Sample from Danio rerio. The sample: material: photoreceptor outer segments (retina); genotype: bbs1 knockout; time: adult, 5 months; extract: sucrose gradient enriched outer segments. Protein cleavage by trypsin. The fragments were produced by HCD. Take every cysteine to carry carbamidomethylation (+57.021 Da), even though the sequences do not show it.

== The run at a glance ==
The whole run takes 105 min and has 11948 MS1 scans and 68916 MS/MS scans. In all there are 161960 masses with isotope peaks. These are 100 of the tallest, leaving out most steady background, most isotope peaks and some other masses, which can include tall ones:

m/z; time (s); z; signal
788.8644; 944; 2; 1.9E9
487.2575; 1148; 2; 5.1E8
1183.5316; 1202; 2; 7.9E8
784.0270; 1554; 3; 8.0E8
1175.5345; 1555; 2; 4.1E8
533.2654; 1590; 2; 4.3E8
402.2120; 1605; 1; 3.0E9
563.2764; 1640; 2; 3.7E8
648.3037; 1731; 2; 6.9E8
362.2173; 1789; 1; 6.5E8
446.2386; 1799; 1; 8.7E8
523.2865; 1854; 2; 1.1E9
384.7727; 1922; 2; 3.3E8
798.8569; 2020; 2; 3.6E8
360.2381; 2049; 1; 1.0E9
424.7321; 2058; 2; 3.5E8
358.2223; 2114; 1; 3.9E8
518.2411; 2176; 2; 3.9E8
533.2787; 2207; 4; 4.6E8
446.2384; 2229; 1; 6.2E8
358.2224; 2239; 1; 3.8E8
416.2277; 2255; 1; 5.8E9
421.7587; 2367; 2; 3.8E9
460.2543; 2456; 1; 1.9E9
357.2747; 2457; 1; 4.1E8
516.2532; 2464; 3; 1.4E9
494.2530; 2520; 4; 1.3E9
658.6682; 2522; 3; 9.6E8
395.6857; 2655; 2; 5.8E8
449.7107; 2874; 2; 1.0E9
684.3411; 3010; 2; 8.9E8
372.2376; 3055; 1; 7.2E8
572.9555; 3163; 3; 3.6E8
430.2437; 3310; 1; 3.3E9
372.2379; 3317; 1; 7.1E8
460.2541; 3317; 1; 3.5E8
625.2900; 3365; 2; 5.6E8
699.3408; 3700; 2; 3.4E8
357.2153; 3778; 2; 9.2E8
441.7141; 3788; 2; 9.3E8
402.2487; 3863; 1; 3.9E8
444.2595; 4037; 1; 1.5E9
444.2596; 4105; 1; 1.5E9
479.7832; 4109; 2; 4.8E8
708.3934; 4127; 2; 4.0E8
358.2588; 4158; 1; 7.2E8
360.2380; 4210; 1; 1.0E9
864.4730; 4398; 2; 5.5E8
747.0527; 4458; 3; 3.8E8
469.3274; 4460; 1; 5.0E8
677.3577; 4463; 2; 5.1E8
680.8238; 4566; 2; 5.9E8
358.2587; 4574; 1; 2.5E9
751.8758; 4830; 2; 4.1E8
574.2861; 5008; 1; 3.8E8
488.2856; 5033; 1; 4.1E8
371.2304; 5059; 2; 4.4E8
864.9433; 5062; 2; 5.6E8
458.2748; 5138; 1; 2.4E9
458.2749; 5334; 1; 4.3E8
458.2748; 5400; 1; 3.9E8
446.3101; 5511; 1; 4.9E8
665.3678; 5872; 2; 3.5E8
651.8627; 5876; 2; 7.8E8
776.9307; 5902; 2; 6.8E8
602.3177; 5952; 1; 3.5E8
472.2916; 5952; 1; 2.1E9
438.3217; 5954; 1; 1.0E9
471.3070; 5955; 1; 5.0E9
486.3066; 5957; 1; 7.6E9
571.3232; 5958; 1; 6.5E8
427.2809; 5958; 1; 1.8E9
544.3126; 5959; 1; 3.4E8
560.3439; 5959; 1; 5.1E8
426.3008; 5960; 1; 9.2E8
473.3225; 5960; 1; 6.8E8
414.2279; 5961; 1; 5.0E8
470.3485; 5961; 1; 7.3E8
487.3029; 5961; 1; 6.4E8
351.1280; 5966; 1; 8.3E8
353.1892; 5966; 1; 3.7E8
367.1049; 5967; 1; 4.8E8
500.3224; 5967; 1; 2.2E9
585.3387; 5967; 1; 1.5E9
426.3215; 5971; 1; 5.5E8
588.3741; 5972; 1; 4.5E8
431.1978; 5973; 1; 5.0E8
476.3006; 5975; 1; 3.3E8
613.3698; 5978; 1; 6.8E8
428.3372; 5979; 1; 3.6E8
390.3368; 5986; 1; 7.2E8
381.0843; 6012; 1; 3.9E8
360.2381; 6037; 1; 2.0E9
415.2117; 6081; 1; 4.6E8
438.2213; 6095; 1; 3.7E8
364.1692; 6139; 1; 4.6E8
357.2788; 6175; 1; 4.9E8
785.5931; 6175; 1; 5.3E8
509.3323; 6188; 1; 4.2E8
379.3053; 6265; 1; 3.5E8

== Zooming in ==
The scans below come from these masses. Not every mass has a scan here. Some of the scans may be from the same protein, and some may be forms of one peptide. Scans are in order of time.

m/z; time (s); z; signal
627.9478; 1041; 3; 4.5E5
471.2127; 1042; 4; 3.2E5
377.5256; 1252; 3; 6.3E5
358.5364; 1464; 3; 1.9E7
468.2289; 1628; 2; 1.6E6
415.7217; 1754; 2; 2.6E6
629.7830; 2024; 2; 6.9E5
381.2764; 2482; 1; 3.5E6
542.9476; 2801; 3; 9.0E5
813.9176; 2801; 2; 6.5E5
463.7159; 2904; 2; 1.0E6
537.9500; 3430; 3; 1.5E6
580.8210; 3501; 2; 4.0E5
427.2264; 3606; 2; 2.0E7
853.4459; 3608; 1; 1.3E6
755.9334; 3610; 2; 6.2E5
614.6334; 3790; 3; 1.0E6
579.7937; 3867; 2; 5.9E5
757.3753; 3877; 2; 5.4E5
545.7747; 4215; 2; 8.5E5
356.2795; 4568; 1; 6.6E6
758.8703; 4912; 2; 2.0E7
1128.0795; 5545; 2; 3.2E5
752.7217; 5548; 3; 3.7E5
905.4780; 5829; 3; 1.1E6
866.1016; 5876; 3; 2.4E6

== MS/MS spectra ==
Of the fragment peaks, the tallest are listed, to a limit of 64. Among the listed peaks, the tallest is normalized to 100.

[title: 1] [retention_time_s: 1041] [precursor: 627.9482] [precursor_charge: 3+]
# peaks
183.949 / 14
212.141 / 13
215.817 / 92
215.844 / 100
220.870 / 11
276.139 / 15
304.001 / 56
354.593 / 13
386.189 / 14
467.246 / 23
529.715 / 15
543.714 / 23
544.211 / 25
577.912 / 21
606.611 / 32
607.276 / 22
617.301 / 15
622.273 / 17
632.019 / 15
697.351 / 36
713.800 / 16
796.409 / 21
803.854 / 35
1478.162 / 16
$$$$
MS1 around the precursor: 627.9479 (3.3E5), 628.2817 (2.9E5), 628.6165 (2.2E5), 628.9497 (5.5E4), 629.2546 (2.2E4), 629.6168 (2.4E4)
Explained peaks: 697.351 is y6, 467.246 is y8 2+ +HV, 617.301 is y11 2+ +NGE, 803.854 is y14 2+ +DEE, 276.139 is b2 +M[Oxidation]K, 543.714 is b9 2+, 212.141 is b2-CH4SO, 713.800 is b13-H2O 2+, 622.273 is parent-NH3 3+, 544.211 is b9 2+ 13C
Putative IDs: {"M[Oxidation]KDEENGEHVGTTYQK": "90%"}
Protein: Drebrin (dbn1, A0A8M3ALR8)

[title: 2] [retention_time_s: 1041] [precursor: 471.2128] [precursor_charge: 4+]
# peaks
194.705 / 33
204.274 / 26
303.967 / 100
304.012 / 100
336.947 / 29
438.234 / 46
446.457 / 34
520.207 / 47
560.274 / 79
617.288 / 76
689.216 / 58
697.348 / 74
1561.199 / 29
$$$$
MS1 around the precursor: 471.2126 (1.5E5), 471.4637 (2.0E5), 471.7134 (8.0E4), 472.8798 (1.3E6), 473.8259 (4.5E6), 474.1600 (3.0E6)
Explained peaks: 438.234 is y3 +YQK, 697.348 is y6 +GTT, 560.274 is y10 2+, 617.288 is y11 2+ +N, 520.207 is b4
Putative IDs: {"M[Oxidation]KDEENGEHVGTTYQK": "90%"}
Protein: Drebrin (dbn1, A0A8M3ALR8)

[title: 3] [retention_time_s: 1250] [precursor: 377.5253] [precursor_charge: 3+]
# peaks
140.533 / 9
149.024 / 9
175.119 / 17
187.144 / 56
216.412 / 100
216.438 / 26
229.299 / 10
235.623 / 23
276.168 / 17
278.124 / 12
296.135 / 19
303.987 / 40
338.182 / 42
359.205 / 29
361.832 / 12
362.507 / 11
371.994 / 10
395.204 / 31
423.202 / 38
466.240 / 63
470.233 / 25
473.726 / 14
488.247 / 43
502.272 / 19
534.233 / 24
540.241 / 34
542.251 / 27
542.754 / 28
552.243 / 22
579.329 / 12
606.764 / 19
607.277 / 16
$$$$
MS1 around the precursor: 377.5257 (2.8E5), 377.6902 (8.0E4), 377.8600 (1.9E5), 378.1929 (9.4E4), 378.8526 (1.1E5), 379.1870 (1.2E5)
Explained peaks: 175.119 is y1 +R, 423.202 is y3 +TM[Oxidation], 552.243 is y4 +E, 296.135 is b3 +ASH, 395.204 is b4 +V, 466.240 is b5 +A, 579.329 is b6 +I, 359.205 is y3-CH4SO, 488.247 is y4-CH4SO, 534.233 is y4-H2O, 278.124 is b3-H2O
Putative IDs: {"ASHVAIETM[Oxidation]R": "99%"}
Protein: 1-acyl-sn-glycerol-3-phosphate acyltransferase epsilon (agpat5, F1QDN6)

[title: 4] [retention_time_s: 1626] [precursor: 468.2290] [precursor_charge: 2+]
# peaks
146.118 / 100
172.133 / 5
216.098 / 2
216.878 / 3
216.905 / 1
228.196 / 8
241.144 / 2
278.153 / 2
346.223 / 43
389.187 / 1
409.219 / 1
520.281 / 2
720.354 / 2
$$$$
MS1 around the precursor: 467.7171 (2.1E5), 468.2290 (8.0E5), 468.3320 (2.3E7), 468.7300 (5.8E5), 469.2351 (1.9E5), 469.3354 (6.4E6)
Explained peaks: 278.153 is y2 +MK, 520.281 is y4 +IE, 720.354 is y6 +AE, 216.098 is b2 +TN, 389.187 is y3-H2O
Putative IDs: {"TNAEIEMK": "90%"}
Protein: Drebrin (dbn1, A0A8M3ALR8)

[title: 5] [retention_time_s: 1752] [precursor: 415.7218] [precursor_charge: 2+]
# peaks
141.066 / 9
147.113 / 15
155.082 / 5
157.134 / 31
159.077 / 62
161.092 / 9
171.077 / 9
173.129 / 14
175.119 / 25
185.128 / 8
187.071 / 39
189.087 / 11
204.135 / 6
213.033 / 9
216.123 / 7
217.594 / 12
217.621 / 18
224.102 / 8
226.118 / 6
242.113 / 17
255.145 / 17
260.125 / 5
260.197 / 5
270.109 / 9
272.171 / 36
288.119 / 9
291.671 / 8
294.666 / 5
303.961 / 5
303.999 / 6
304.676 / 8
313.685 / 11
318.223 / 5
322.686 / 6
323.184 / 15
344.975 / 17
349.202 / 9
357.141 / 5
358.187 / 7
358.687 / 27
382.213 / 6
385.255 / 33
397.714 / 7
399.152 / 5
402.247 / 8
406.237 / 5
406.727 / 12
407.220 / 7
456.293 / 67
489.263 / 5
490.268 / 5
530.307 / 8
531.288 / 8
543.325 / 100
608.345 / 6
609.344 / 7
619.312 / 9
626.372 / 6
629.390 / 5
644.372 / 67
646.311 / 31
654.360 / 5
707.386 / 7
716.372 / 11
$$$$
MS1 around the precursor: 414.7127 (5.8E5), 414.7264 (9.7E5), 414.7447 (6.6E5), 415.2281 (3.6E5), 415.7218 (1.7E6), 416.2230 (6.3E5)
Explained peaks: 175.119 is y1 +R, 272.171 is y2 +P, 385.255 is y3 +L, 456.293 is y4 +A, 543.325 is y5 +S, 644.372 is y6 +T, 322.686 is y6 2+, 187.071 is b2 +DA, 288.119 is b3 +T, 255.145 is y2-NH3, 313.685 is y6-H2O 2+, 349.202 is y7-H2O 2+, 270.109 is b3-H2O, 357.141 is b4-H2O, 159.077 is a2, 260.125 is a3, 157.134 is AL-CO internal, 161.092 is TS-CO internal, 171.077 is TS-H2O internal, 185.128 is AL internal, 189.087 is TS internal
Putative IDs: {"DATSALPR": "99%"}
Protein: Drebrin (dbn1, A0A8M3ALR8)

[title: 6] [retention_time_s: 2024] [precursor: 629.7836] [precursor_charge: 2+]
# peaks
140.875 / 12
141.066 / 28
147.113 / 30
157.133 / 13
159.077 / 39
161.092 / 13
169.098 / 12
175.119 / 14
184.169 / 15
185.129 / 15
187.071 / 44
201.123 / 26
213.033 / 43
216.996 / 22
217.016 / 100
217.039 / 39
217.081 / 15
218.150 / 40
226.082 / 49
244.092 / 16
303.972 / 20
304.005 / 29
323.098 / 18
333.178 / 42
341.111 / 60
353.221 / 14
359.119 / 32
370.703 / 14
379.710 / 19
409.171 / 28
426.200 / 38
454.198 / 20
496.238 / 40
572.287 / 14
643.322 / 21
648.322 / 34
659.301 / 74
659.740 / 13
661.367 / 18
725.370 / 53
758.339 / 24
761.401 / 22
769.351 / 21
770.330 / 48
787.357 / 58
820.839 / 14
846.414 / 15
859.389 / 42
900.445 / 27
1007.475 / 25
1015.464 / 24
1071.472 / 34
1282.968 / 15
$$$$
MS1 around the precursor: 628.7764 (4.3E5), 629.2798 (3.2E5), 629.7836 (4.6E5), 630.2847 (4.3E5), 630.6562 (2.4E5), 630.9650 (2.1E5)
Explained peaks: 147.113 is y1 +K, 218.150 is y2 +A, 333.178 is y3 +D, 496.238 is y4 +Y, 659.301 is y5 +Y, 787.357 is y6 +Q, 900.445 is y7 +I, 1015.464 is y8 +D, 244.092 is b2 +EN, 359.119 is b3 +D, 201.123 is y2-NH3, 769.351 is y6-H2O, 770.330 is y6-NH3, 226.082 is b2-H2O, 341.111 is b3-H2O, 454.198 is b4-H2O
Putative IDs: {"ENDIQYYDAK": "99%"}
Protein: Voltage-dependent calcium channel subunit alpha-2/delta-2a precursor (cacna2d2a, A0AB40E7N5)

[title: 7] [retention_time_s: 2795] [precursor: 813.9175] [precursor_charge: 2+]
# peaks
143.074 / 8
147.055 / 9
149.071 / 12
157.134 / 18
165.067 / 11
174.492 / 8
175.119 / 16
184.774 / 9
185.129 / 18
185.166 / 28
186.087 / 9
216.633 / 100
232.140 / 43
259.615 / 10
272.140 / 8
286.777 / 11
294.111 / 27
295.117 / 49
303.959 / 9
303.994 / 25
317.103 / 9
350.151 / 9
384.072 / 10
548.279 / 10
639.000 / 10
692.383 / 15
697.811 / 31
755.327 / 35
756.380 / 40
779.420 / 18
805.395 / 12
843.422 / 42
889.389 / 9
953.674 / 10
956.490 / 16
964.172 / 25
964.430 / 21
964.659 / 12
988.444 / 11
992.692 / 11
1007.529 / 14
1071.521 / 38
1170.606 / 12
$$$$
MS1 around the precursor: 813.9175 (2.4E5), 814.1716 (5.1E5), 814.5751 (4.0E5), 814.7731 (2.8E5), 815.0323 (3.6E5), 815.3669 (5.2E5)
Explained peaks: 175.119 is y1 +R, 756.380 is y6, 843.422 is y7 +S, 956.490 is y8 +I, 1071.521 is y9 +D, 1170.606 is y10 +V, 185.129 is b2 +AI, 692.383 is y6-CH4SO, 779.420 is y7-CH4SO, 1007.529 is y9-CH4SO, 157.134 is a2, 805.395 is parent-NH3 2+
Putative IDs: {"AIANSVDISPVM[Oxidation]THR": "99%"}
Protein: Drebrin (dbn1, A0A8M3ALR8)

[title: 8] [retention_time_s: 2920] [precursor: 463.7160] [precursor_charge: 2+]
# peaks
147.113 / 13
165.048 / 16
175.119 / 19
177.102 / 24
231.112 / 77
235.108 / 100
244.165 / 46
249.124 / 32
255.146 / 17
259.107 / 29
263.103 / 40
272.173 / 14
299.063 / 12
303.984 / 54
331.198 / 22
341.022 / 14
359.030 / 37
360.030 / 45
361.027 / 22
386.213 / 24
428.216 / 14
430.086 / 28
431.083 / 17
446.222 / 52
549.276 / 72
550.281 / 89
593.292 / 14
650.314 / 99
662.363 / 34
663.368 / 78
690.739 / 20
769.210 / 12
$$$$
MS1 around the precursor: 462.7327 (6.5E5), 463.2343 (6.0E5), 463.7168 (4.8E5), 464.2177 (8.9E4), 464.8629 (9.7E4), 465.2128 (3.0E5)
Explained peaks: 147.113 is y1 +K, 244.165 is y2 +P, 331.198 is y3 +S, 446.222 is y4 +D, 593.292 is y5 +F, 650.314 is y6 +G, 428.216 is y4-H2O, 259.107 is b2-H2O, 249.124 is a2
Putative IDs: {"EFGFDSPK": "99%"}
Protein: Drebrin (dbn1, A0A8M3ALR8)

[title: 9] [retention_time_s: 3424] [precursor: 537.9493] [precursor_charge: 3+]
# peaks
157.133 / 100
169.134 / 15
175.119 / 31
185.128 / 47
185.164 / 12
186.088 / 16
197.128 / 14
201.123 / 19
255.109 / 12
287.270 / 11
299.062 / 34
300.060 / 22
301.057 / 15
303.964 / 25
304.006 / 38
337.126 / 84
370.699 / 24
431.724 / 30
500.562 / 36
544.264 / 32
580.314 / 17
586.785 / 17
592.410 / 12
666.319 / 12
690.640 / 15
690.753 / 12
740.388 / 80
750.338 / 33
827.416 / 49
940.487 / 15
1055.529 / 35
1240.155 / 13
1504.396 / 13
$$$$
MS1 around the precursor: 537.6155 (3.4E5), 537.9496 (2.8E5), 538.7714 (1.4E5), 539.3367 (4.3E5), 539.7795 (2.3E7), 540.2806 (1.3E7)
Explained peaks: 175.119 is y1 +R, 544.264 is y4 +MTH, 740.388 is y6 +PV, 370.699 is y6 2+, 827.416 is y7 +S, 1055.529 is y9 +DI, 185.128 is b2 +AI, 157.133 is a2, 169.134 is PV-CO internal, 186.088 is AN internal, 197.128 is PV internal, 201.123 is IS internal
Putative IDs: {"AIANSVDISPVMTHR isolated at M+1": "99%"}
Protein: Drebrin (dbn1, A0A8M3ALR8)

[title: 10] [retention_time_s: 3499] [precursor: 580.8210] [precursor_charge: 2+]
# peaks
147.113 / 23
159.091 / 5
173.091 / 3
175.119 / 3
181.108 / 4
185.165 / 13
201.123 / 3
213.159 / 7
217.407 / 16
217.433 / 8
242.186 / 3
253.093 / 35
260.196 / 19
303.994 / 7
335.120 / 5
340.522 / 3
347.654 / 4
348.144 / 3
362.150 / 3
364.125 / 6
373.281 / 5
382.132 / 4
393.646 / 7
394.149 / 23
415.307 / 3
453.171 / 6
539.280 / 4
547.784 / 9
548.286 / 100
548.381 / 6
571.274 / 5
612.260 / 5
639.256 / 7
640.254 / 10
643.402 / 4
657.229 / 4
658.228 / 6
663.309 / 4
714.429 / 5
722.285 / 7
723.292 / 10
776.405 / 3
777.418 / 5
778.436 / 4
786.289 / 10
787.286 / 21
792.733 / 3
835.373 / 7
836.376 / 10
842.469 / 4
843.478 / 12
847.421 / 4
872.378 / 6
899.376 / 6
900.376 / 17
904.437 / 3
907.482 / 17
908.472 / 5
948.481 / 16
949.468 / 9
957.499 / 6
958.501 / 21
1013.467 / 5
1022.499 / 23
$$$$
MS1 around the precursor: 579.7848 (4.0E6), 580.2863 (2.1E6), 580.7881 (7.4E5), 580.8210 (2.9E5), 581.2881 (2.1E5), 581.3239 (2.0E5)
Explained peaks: 147.113 is y1 +K, 663.309 is y6, 776.405 is y7 +I, 847.421 is y8 +A, 948.481 is y9 +T, 213.159 is b2 +IV, 957.499 is b9, 185.165 is a2
Putative IDs: {"IVTAIEQAMGK": "90%"}
Protein: Selenoprotein W (selenow1, Q802G9)

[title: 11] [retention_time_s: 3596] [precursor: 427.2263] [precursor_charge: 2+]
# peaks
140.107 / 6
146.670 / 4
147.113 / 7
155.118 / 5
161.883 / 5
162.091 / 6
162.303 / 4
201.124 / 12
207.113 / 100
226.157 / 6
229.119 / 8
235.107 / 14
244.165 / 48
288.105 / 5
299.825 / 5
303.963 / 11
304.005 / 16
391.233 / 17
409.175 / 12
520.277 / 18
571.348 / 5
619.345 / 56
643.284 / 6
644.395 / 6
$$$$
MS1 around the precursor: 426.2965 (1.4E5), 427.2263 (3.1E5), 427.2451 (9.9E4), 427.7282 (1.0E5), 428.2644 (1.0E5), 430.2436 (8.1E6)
Explained peaks: 147.113 is y1 +K, 244.165 is y2 +P, 391.233 is y3 +F, 520.277 is y4 +E, 619.345 is y5 +V, 235.107 is b2 +SF, 226.157 is y2-H2O, 207.113 is a2, 201.124 is VE-CO internal, 229.119 is VE internal
Putative IDs: {"SFVEFPK": "98%"}
Protein: ATP synthase peripheral stalk subunit F6, mitochondrial (si:ch211-140m22.7, A0A8M3B5K9)

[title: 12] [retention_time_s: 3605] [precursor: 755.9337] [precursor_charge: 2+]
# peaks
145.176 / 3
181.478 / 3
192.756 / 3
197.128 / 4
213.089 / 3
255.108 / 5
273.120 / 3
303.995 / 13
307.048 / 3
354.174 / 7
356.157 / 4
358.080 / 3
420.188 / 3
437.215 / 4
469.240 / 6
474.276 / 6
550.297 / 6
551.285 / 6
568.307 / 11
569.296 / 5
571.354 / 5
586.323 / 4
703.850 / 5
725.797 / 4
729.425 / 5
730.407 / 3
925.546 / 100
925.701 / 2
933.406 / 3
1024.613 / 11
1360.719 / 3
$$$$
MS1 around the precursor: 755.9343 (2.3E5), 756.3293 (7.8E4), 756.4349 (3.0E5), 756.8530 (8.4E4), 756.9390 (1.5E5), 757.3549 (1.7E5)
Explained peaks: 571.354 is y5, 729.425 is y7 +AS, 925.546 is y9 +PV, 1024.613 is y10 +V, 586.323 is b6, 197.128 is b2-H2O, 469.240 is b5-H2O, 568.307 is b6-H2O, 569.296 is b6-NH3, 255.108 is TNG-H2O internal, 273.120 is TNG internal
Putative IDs: {"LTNGTVPVASPVLSR": "90%"}
Protein: Drebrin (dbn1, A0A8M3ALR8)

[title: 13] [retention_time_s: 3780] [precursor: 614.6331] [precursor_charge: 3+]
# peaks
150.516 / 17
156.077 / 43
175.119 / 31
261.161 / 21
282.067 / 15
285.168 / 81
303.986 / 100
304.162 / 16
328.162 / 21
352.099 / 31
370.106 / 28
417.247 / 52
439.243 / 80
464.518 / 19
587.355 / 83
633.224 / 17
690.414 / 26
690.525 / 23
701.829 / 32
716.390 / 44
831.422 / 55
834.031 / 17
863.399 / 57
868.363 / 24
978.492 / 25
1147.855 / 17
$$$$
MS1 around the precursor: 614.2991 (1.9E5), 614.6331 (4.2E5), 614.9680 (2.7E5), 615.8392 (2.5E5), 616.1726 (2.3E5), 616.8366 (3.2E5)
Explained peaks: 175.119 is y1 +R, 304.162 is y2 +E, 417.247 is y3 +L, 587.355 is y5 +GI, 716.390 is y6 +E, 831.422 is y7 +D, 978.492 is y8 +F, 701.829 is y12 2+, 285.168 is b2 +RQ, 439.243 is b4 +PG, 863.399 is b8
Putative IDs: {"RQPGPPDDFDEGILER isolated at M+1": "99%"}
Protein: Drebrin (dbn1, A0A8M3ALR8)

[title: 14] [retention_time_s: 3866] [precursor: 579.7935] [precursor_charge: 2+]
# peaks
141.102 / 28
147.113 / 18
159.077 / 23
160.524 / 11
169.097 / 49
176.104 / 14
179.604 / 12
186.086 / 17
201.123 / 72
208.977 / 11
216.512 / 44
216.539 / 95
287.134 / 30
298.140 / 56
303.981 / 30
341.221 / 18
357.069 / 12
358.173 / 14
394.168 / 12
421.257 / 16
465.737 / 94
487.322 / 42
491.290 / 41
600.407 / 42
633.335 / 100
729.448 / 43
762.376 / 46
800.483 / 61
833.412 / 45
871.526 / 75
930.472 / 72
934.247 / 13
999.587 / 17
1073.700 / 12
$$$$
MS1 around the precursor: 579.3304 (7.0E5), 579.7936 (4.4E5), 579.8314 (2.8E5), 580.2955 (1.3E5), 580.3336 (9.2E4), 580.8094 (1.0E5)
Explained peaks: 421.257 is y3 +VFR, 633.335 is y5 +PD, 762.376 is y6 +E, 833.412 is y7 +A, 930.472 is y8 +P, 465.737 is y8 2+, 201.123 is a2, 298.140 is PAE internal
Putative IDs: {"DIPAEPDVFR": "95%"}
Protein: 1-acyl-sn-glycerol-3-phosphate acyltransferase epsilon (agpat5, F1QDN6)
Looks chimeric with: TGQAAELGGLLK (2+, m/z 579.33): 147.113 is y1, 159.077 is b2, 287.134 is b3, 358.173 is b4, 487.322 is y5, 600.407 is y6, 729.448 is y7, 800.483 is y8, 871.526 is y9, 999.587 is y10

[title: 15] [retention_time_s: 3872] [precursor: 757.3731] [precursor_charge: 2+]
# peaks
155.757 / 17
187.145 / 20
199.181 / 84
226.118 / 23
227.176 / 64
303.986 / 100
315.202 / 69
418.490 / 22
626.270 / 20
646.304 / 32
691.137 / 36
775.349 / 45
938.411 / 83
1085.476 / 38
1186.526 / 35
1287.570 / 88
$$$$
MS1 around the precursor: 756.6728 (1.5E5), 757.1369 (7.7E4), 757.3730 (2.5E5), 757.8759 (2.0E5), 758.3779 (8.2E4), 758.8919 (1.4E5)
Explained peaks: 315.202 is y3 +PAK, 646.304 is y6 +SED, 775.349 is y7 +E, 938.411 is y8 +Y, 1085.476 is y9 +F, 1186.526 is y10 +T, 1287.570 is y11 +T, 227.176 is b2 +LL, 199.181 is a2
Putative IDs: {"LLTTFYESEDPAK": "99%"}
Protein: 1-acyl-sn-glycerol-3-phosphate acyltransferase epsilon (agpat5, F1QDN6)

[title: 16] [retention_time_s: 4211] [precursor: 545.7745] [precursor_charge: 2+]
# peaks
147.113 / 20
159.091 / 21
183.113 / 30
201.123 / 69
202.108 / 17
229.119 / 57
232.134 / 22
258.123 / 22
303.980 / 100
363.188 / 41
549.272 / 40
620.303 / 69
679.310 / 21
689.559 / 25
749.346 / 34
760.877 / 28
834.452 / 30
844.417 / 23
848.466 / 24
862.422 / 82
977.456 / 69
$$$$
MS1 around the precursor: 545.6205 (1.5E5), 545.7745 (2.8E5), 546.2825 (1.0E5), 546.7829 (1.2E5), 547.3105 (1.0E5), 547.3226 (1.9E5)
Explained peaks: 147.113 is y1 +K, 363.188 is y3 +TD, 549.272 is y4 +W, 620.303 is y5 +A, 749.346 is y6 +E, 862.422 is y7 +L, 977.456 is y8 +D, 229.119 is b2 +LD, 844.417 is y7-H2O, 201.123 is a2, 258.123 is AW internal, 159.091 is immonium W
Putative IDs: {"LDLEAWTDK": "99%"}
Protein: Voltage-dependent calcium channel subunit alpha-2/delta-2a precursor (cacna2d2a, A0AB40E7N5)

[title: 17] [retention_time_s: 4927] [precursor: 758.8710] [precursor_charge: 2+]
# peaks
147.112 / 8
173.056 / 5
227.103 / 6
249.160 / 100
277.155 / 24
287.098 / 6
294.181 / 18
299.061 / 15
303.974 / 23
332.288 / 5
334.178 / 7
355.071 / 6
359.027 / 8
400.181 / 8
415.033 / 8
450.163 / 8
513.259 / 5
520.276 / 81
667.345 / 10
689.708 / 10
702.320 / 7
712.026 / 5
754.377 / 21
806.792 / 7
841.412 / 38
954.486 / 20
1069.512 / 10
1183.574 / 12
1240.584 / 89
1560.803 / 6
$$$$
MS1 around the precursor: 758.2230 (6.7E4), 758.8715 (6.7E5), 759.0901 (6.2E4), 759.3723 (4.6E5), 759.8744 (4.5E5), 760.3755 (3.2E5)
Explained peaks: 147.112 is y1 +K, 294.181 is y2 +F, 520.276 is y4 +PE, 667.345 is y5 +F, 754.377 is y6 +S, 841.412 is y7 +S, 954.486 is y8 +L, 1069.512 is y9 +D, 1183.574 is y11 +GG, 1240.584 is y12 +G, 702.320 is y13 2+ +Y, 277.155 is b2 +LY, 334.178 is b3 +G, 249.160 is a2, 173.056 is GD internal, 227.103 is PE internal, 287.098 is GGGD internal
Putative IDs: {"LYGGGDLSSFPEFK": "99%"}
Protein: ATP synthase peripheral stalk subunit F6, mitochondrial (si:ch211-140m22.7, A0A8M3B5K9)

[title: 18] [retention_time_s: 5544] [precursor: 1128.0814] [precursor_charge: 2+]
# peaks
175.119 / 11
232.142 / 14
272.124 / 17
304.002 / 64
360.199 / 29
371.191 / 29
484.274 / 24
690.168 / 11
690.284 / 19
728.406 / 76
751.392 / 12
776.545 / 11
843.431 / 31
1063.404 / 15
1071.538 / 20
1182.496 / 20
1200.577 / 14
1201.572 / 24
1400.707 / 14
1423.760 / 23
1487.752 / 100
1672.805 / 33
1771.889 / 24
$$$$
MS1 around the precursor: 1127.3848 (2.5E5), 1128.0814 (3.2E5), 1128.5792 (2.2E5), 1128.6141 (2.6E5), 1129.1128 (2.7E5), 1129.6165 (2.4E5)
Explained peaks: 175.119 is y1 +R, 360.199 is y3 +GQ, 728.406 is y7, 843.431 is y8 +D, 1071.538 is y10 +DI, 1200.577 is y11 +E, 1400.707 is y13 +SL, 1487.752 is y14 +S, 1672.805 is y16 +NA, 1771.889 is y17 +V, 272.124 is b3 +GVD, 371.191 is b4 +V, 484.274 is b5 +I, 751.392 is b8-NH3
Putative IDs: {"GVDVIVNASSLEDIDPSAIGQR": "99%"}
Protein: Drebrin (dbn1, A0A8M3ALR8)

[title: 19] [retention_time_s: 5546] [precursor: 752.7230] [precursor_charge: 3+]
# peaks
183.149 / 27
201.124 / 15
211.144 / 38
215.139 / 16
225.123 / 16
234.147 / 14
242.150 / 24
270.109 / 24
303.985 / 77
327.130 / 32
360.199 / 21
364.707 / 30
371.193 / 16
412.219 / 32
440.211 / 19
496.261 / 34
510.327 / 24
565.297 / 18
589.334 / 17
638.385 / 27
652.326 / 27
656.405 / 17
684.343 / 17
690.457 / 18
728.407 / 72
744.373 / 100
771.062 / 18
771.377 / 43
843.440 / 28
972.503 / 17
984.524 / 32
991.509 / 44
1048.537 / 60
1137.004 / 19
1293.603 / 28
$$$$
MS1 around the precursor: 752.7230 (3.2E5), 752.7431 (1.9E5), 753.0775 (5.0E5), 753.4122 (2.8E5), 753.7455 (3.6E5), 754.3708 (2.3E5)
Explained peaks: 360.199 is y3 +GQR, 728.407 is y7, 364.707 is y7 2+, 843.440 is y8 +D, 744.373 is y14 2+, 371.193 is b4, 771.377 is y15-NH3 2+, 242.150 is AIG internal
Putative IDs: {"GVDVIVNASSLEDIDPSAIGQR isolated at M+1": "60%"}
Protein: Drebrin (dbn1, A0A8M3ALR8), if the peptide is right

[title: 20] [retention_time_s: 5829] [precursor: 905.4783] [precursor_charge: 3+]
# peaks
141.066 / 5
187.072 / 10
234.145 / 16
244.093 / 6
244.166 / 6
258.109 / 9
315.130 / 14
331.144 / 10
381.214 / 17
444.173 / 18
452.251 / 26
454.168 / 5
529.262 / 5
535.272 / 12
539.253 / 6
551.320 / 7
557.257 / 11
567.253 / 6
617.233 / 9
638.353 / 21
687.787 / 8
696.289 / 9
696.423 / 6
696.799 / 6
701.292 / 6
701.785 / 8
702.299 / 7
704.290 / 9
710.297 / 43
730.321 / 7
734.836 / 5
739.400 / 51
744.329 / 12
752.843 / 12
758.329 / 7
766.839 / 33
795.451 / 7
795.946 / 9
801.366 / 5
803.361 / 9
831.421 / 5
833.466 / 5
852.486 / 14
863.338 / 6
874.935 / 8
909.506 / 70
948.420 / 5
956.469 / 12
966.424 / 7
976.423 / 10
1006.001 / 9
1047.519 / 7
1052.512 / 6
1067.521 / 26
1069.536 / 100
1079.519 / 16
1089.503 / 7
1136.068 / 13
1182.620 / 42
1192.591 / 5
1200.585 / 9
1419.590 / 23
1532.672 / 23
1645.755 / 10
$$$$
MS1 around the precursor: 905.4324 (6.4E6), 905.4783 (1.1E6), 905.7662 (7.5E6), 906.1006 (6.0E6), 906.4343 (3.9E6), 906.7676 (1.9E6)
Explained peaks: 244.166 is y2 +PK, 833.466 is y7, 795.451 is y14 2+, 909.506 is y16 2+ +ID, 795.946 is y14 2+ 13C
Putative IDs: {"LGANGYTFAIDPNGYVLLHPNLQPK isolated at M+2": "30%"}
Protein: Voltage-dependent calcium channel subunit alpha-2/delta-2a precursor (cacna2d2a, A0AB40E7N5), if the peptide is right

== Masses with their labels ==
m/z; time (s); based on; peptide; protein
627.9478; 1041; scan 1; M[Oxidation]KDEENGEHVGTTYQK; dbn1
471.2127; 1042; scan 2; M[Oxidation]KDEENGEHVGTTYQK; dbn1
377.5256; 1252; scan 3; ASHVAIETM[Oxidation]R; agpat5
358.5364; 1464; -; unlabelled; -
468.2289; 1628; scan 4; TNAEIEMK; dbn1
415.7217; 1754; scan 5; DATSALPR; dbn1
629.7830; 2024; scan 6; ENDIQYYDAK; cacna2d2a
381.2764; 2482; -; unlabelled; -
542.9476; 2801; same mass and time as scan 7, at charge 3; AIANSVDISPVM[Oxidation]THR; dbn1
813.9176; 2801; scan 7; AIANSVDISPVM[Oxidation]THR; dbn1
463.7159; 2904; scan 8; EFGFDSPK; dbn1
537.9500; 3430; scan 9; AIANSVDISPVMTHR isolated at M+1; dbn1
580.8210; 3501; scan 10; IVTAIEQAMGK; selenow1
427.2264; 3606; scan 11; SFVEFPK; si:ch211-140m22.7
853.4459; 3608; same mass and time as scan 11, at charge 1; SFVEFPK; si:ch211-140m22.7
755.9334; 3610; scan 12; LTNGTVPVASPVLSR; dbn1
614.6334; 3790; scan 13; RQPGPPDDFDEGILER isolated at M+1; dbn1
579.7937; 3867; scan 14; DIPAEPDVFR; agpat5
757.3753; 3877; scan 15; LLTTFYESEDPAK; agpat5
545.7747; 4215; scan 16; LDLEAWTDK; cacna2d2a
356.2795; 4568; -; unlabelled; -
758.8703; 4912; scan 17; LYGGGDLSSFPEFK; si:ch211-140m22.7
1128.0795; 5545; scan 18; GVDVIVNASSLEDIDPSAIGQR; dbn1
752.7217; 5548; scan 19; GVDVIVNASSLEDIDPSAIGQR isolated at M+1 (uncertain); dbn1, if the peptide is right
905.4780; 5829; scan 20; LGANGYTFAIDPNGYVLLHPNLQPK isolated at M+2 (only a guess); cacna2d2a, if the peptide is right
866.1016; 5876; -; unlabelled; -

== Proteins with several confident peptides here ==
- Scans 1, 2, 4, 5, 7, 8, 9, 12, 13 and 18: 8 peptides of Drebrin (dbn1, A0A8M3ALR8). These scans cover residues 71-78, 115-151, 154-177, 300-314, 345-360 and 385-392 of its 588 residues. Scan 19 may belong here too.
- Scans 3, 14 and 15: 3 peptides of 1-acyl-sn-glycerol-3-phosphate acyltransferase epsilon (agpat5, F1QDN6). These scans cover residues 210-219, 270-279 and 292-304 of its 365 residues.
- Scans 6 and 16: 2 peptides of Voltage-dependent calcium channel subunit alpha-2/delta-2a precursor (cacna2d2a, A0AB40E7N5). These scans cover residues 126-135 and 815-823 of its 1109 residues. Scan 20 may belong here too.
- Scans 11 and 17: 2 peptides of ATP synthase peripheral stalk subunit F6, mitochondrial (si:ch211-140m22.7, A0A8M3B5K9). These scans cover residues 90-96 and 452-465 of its 477 residues.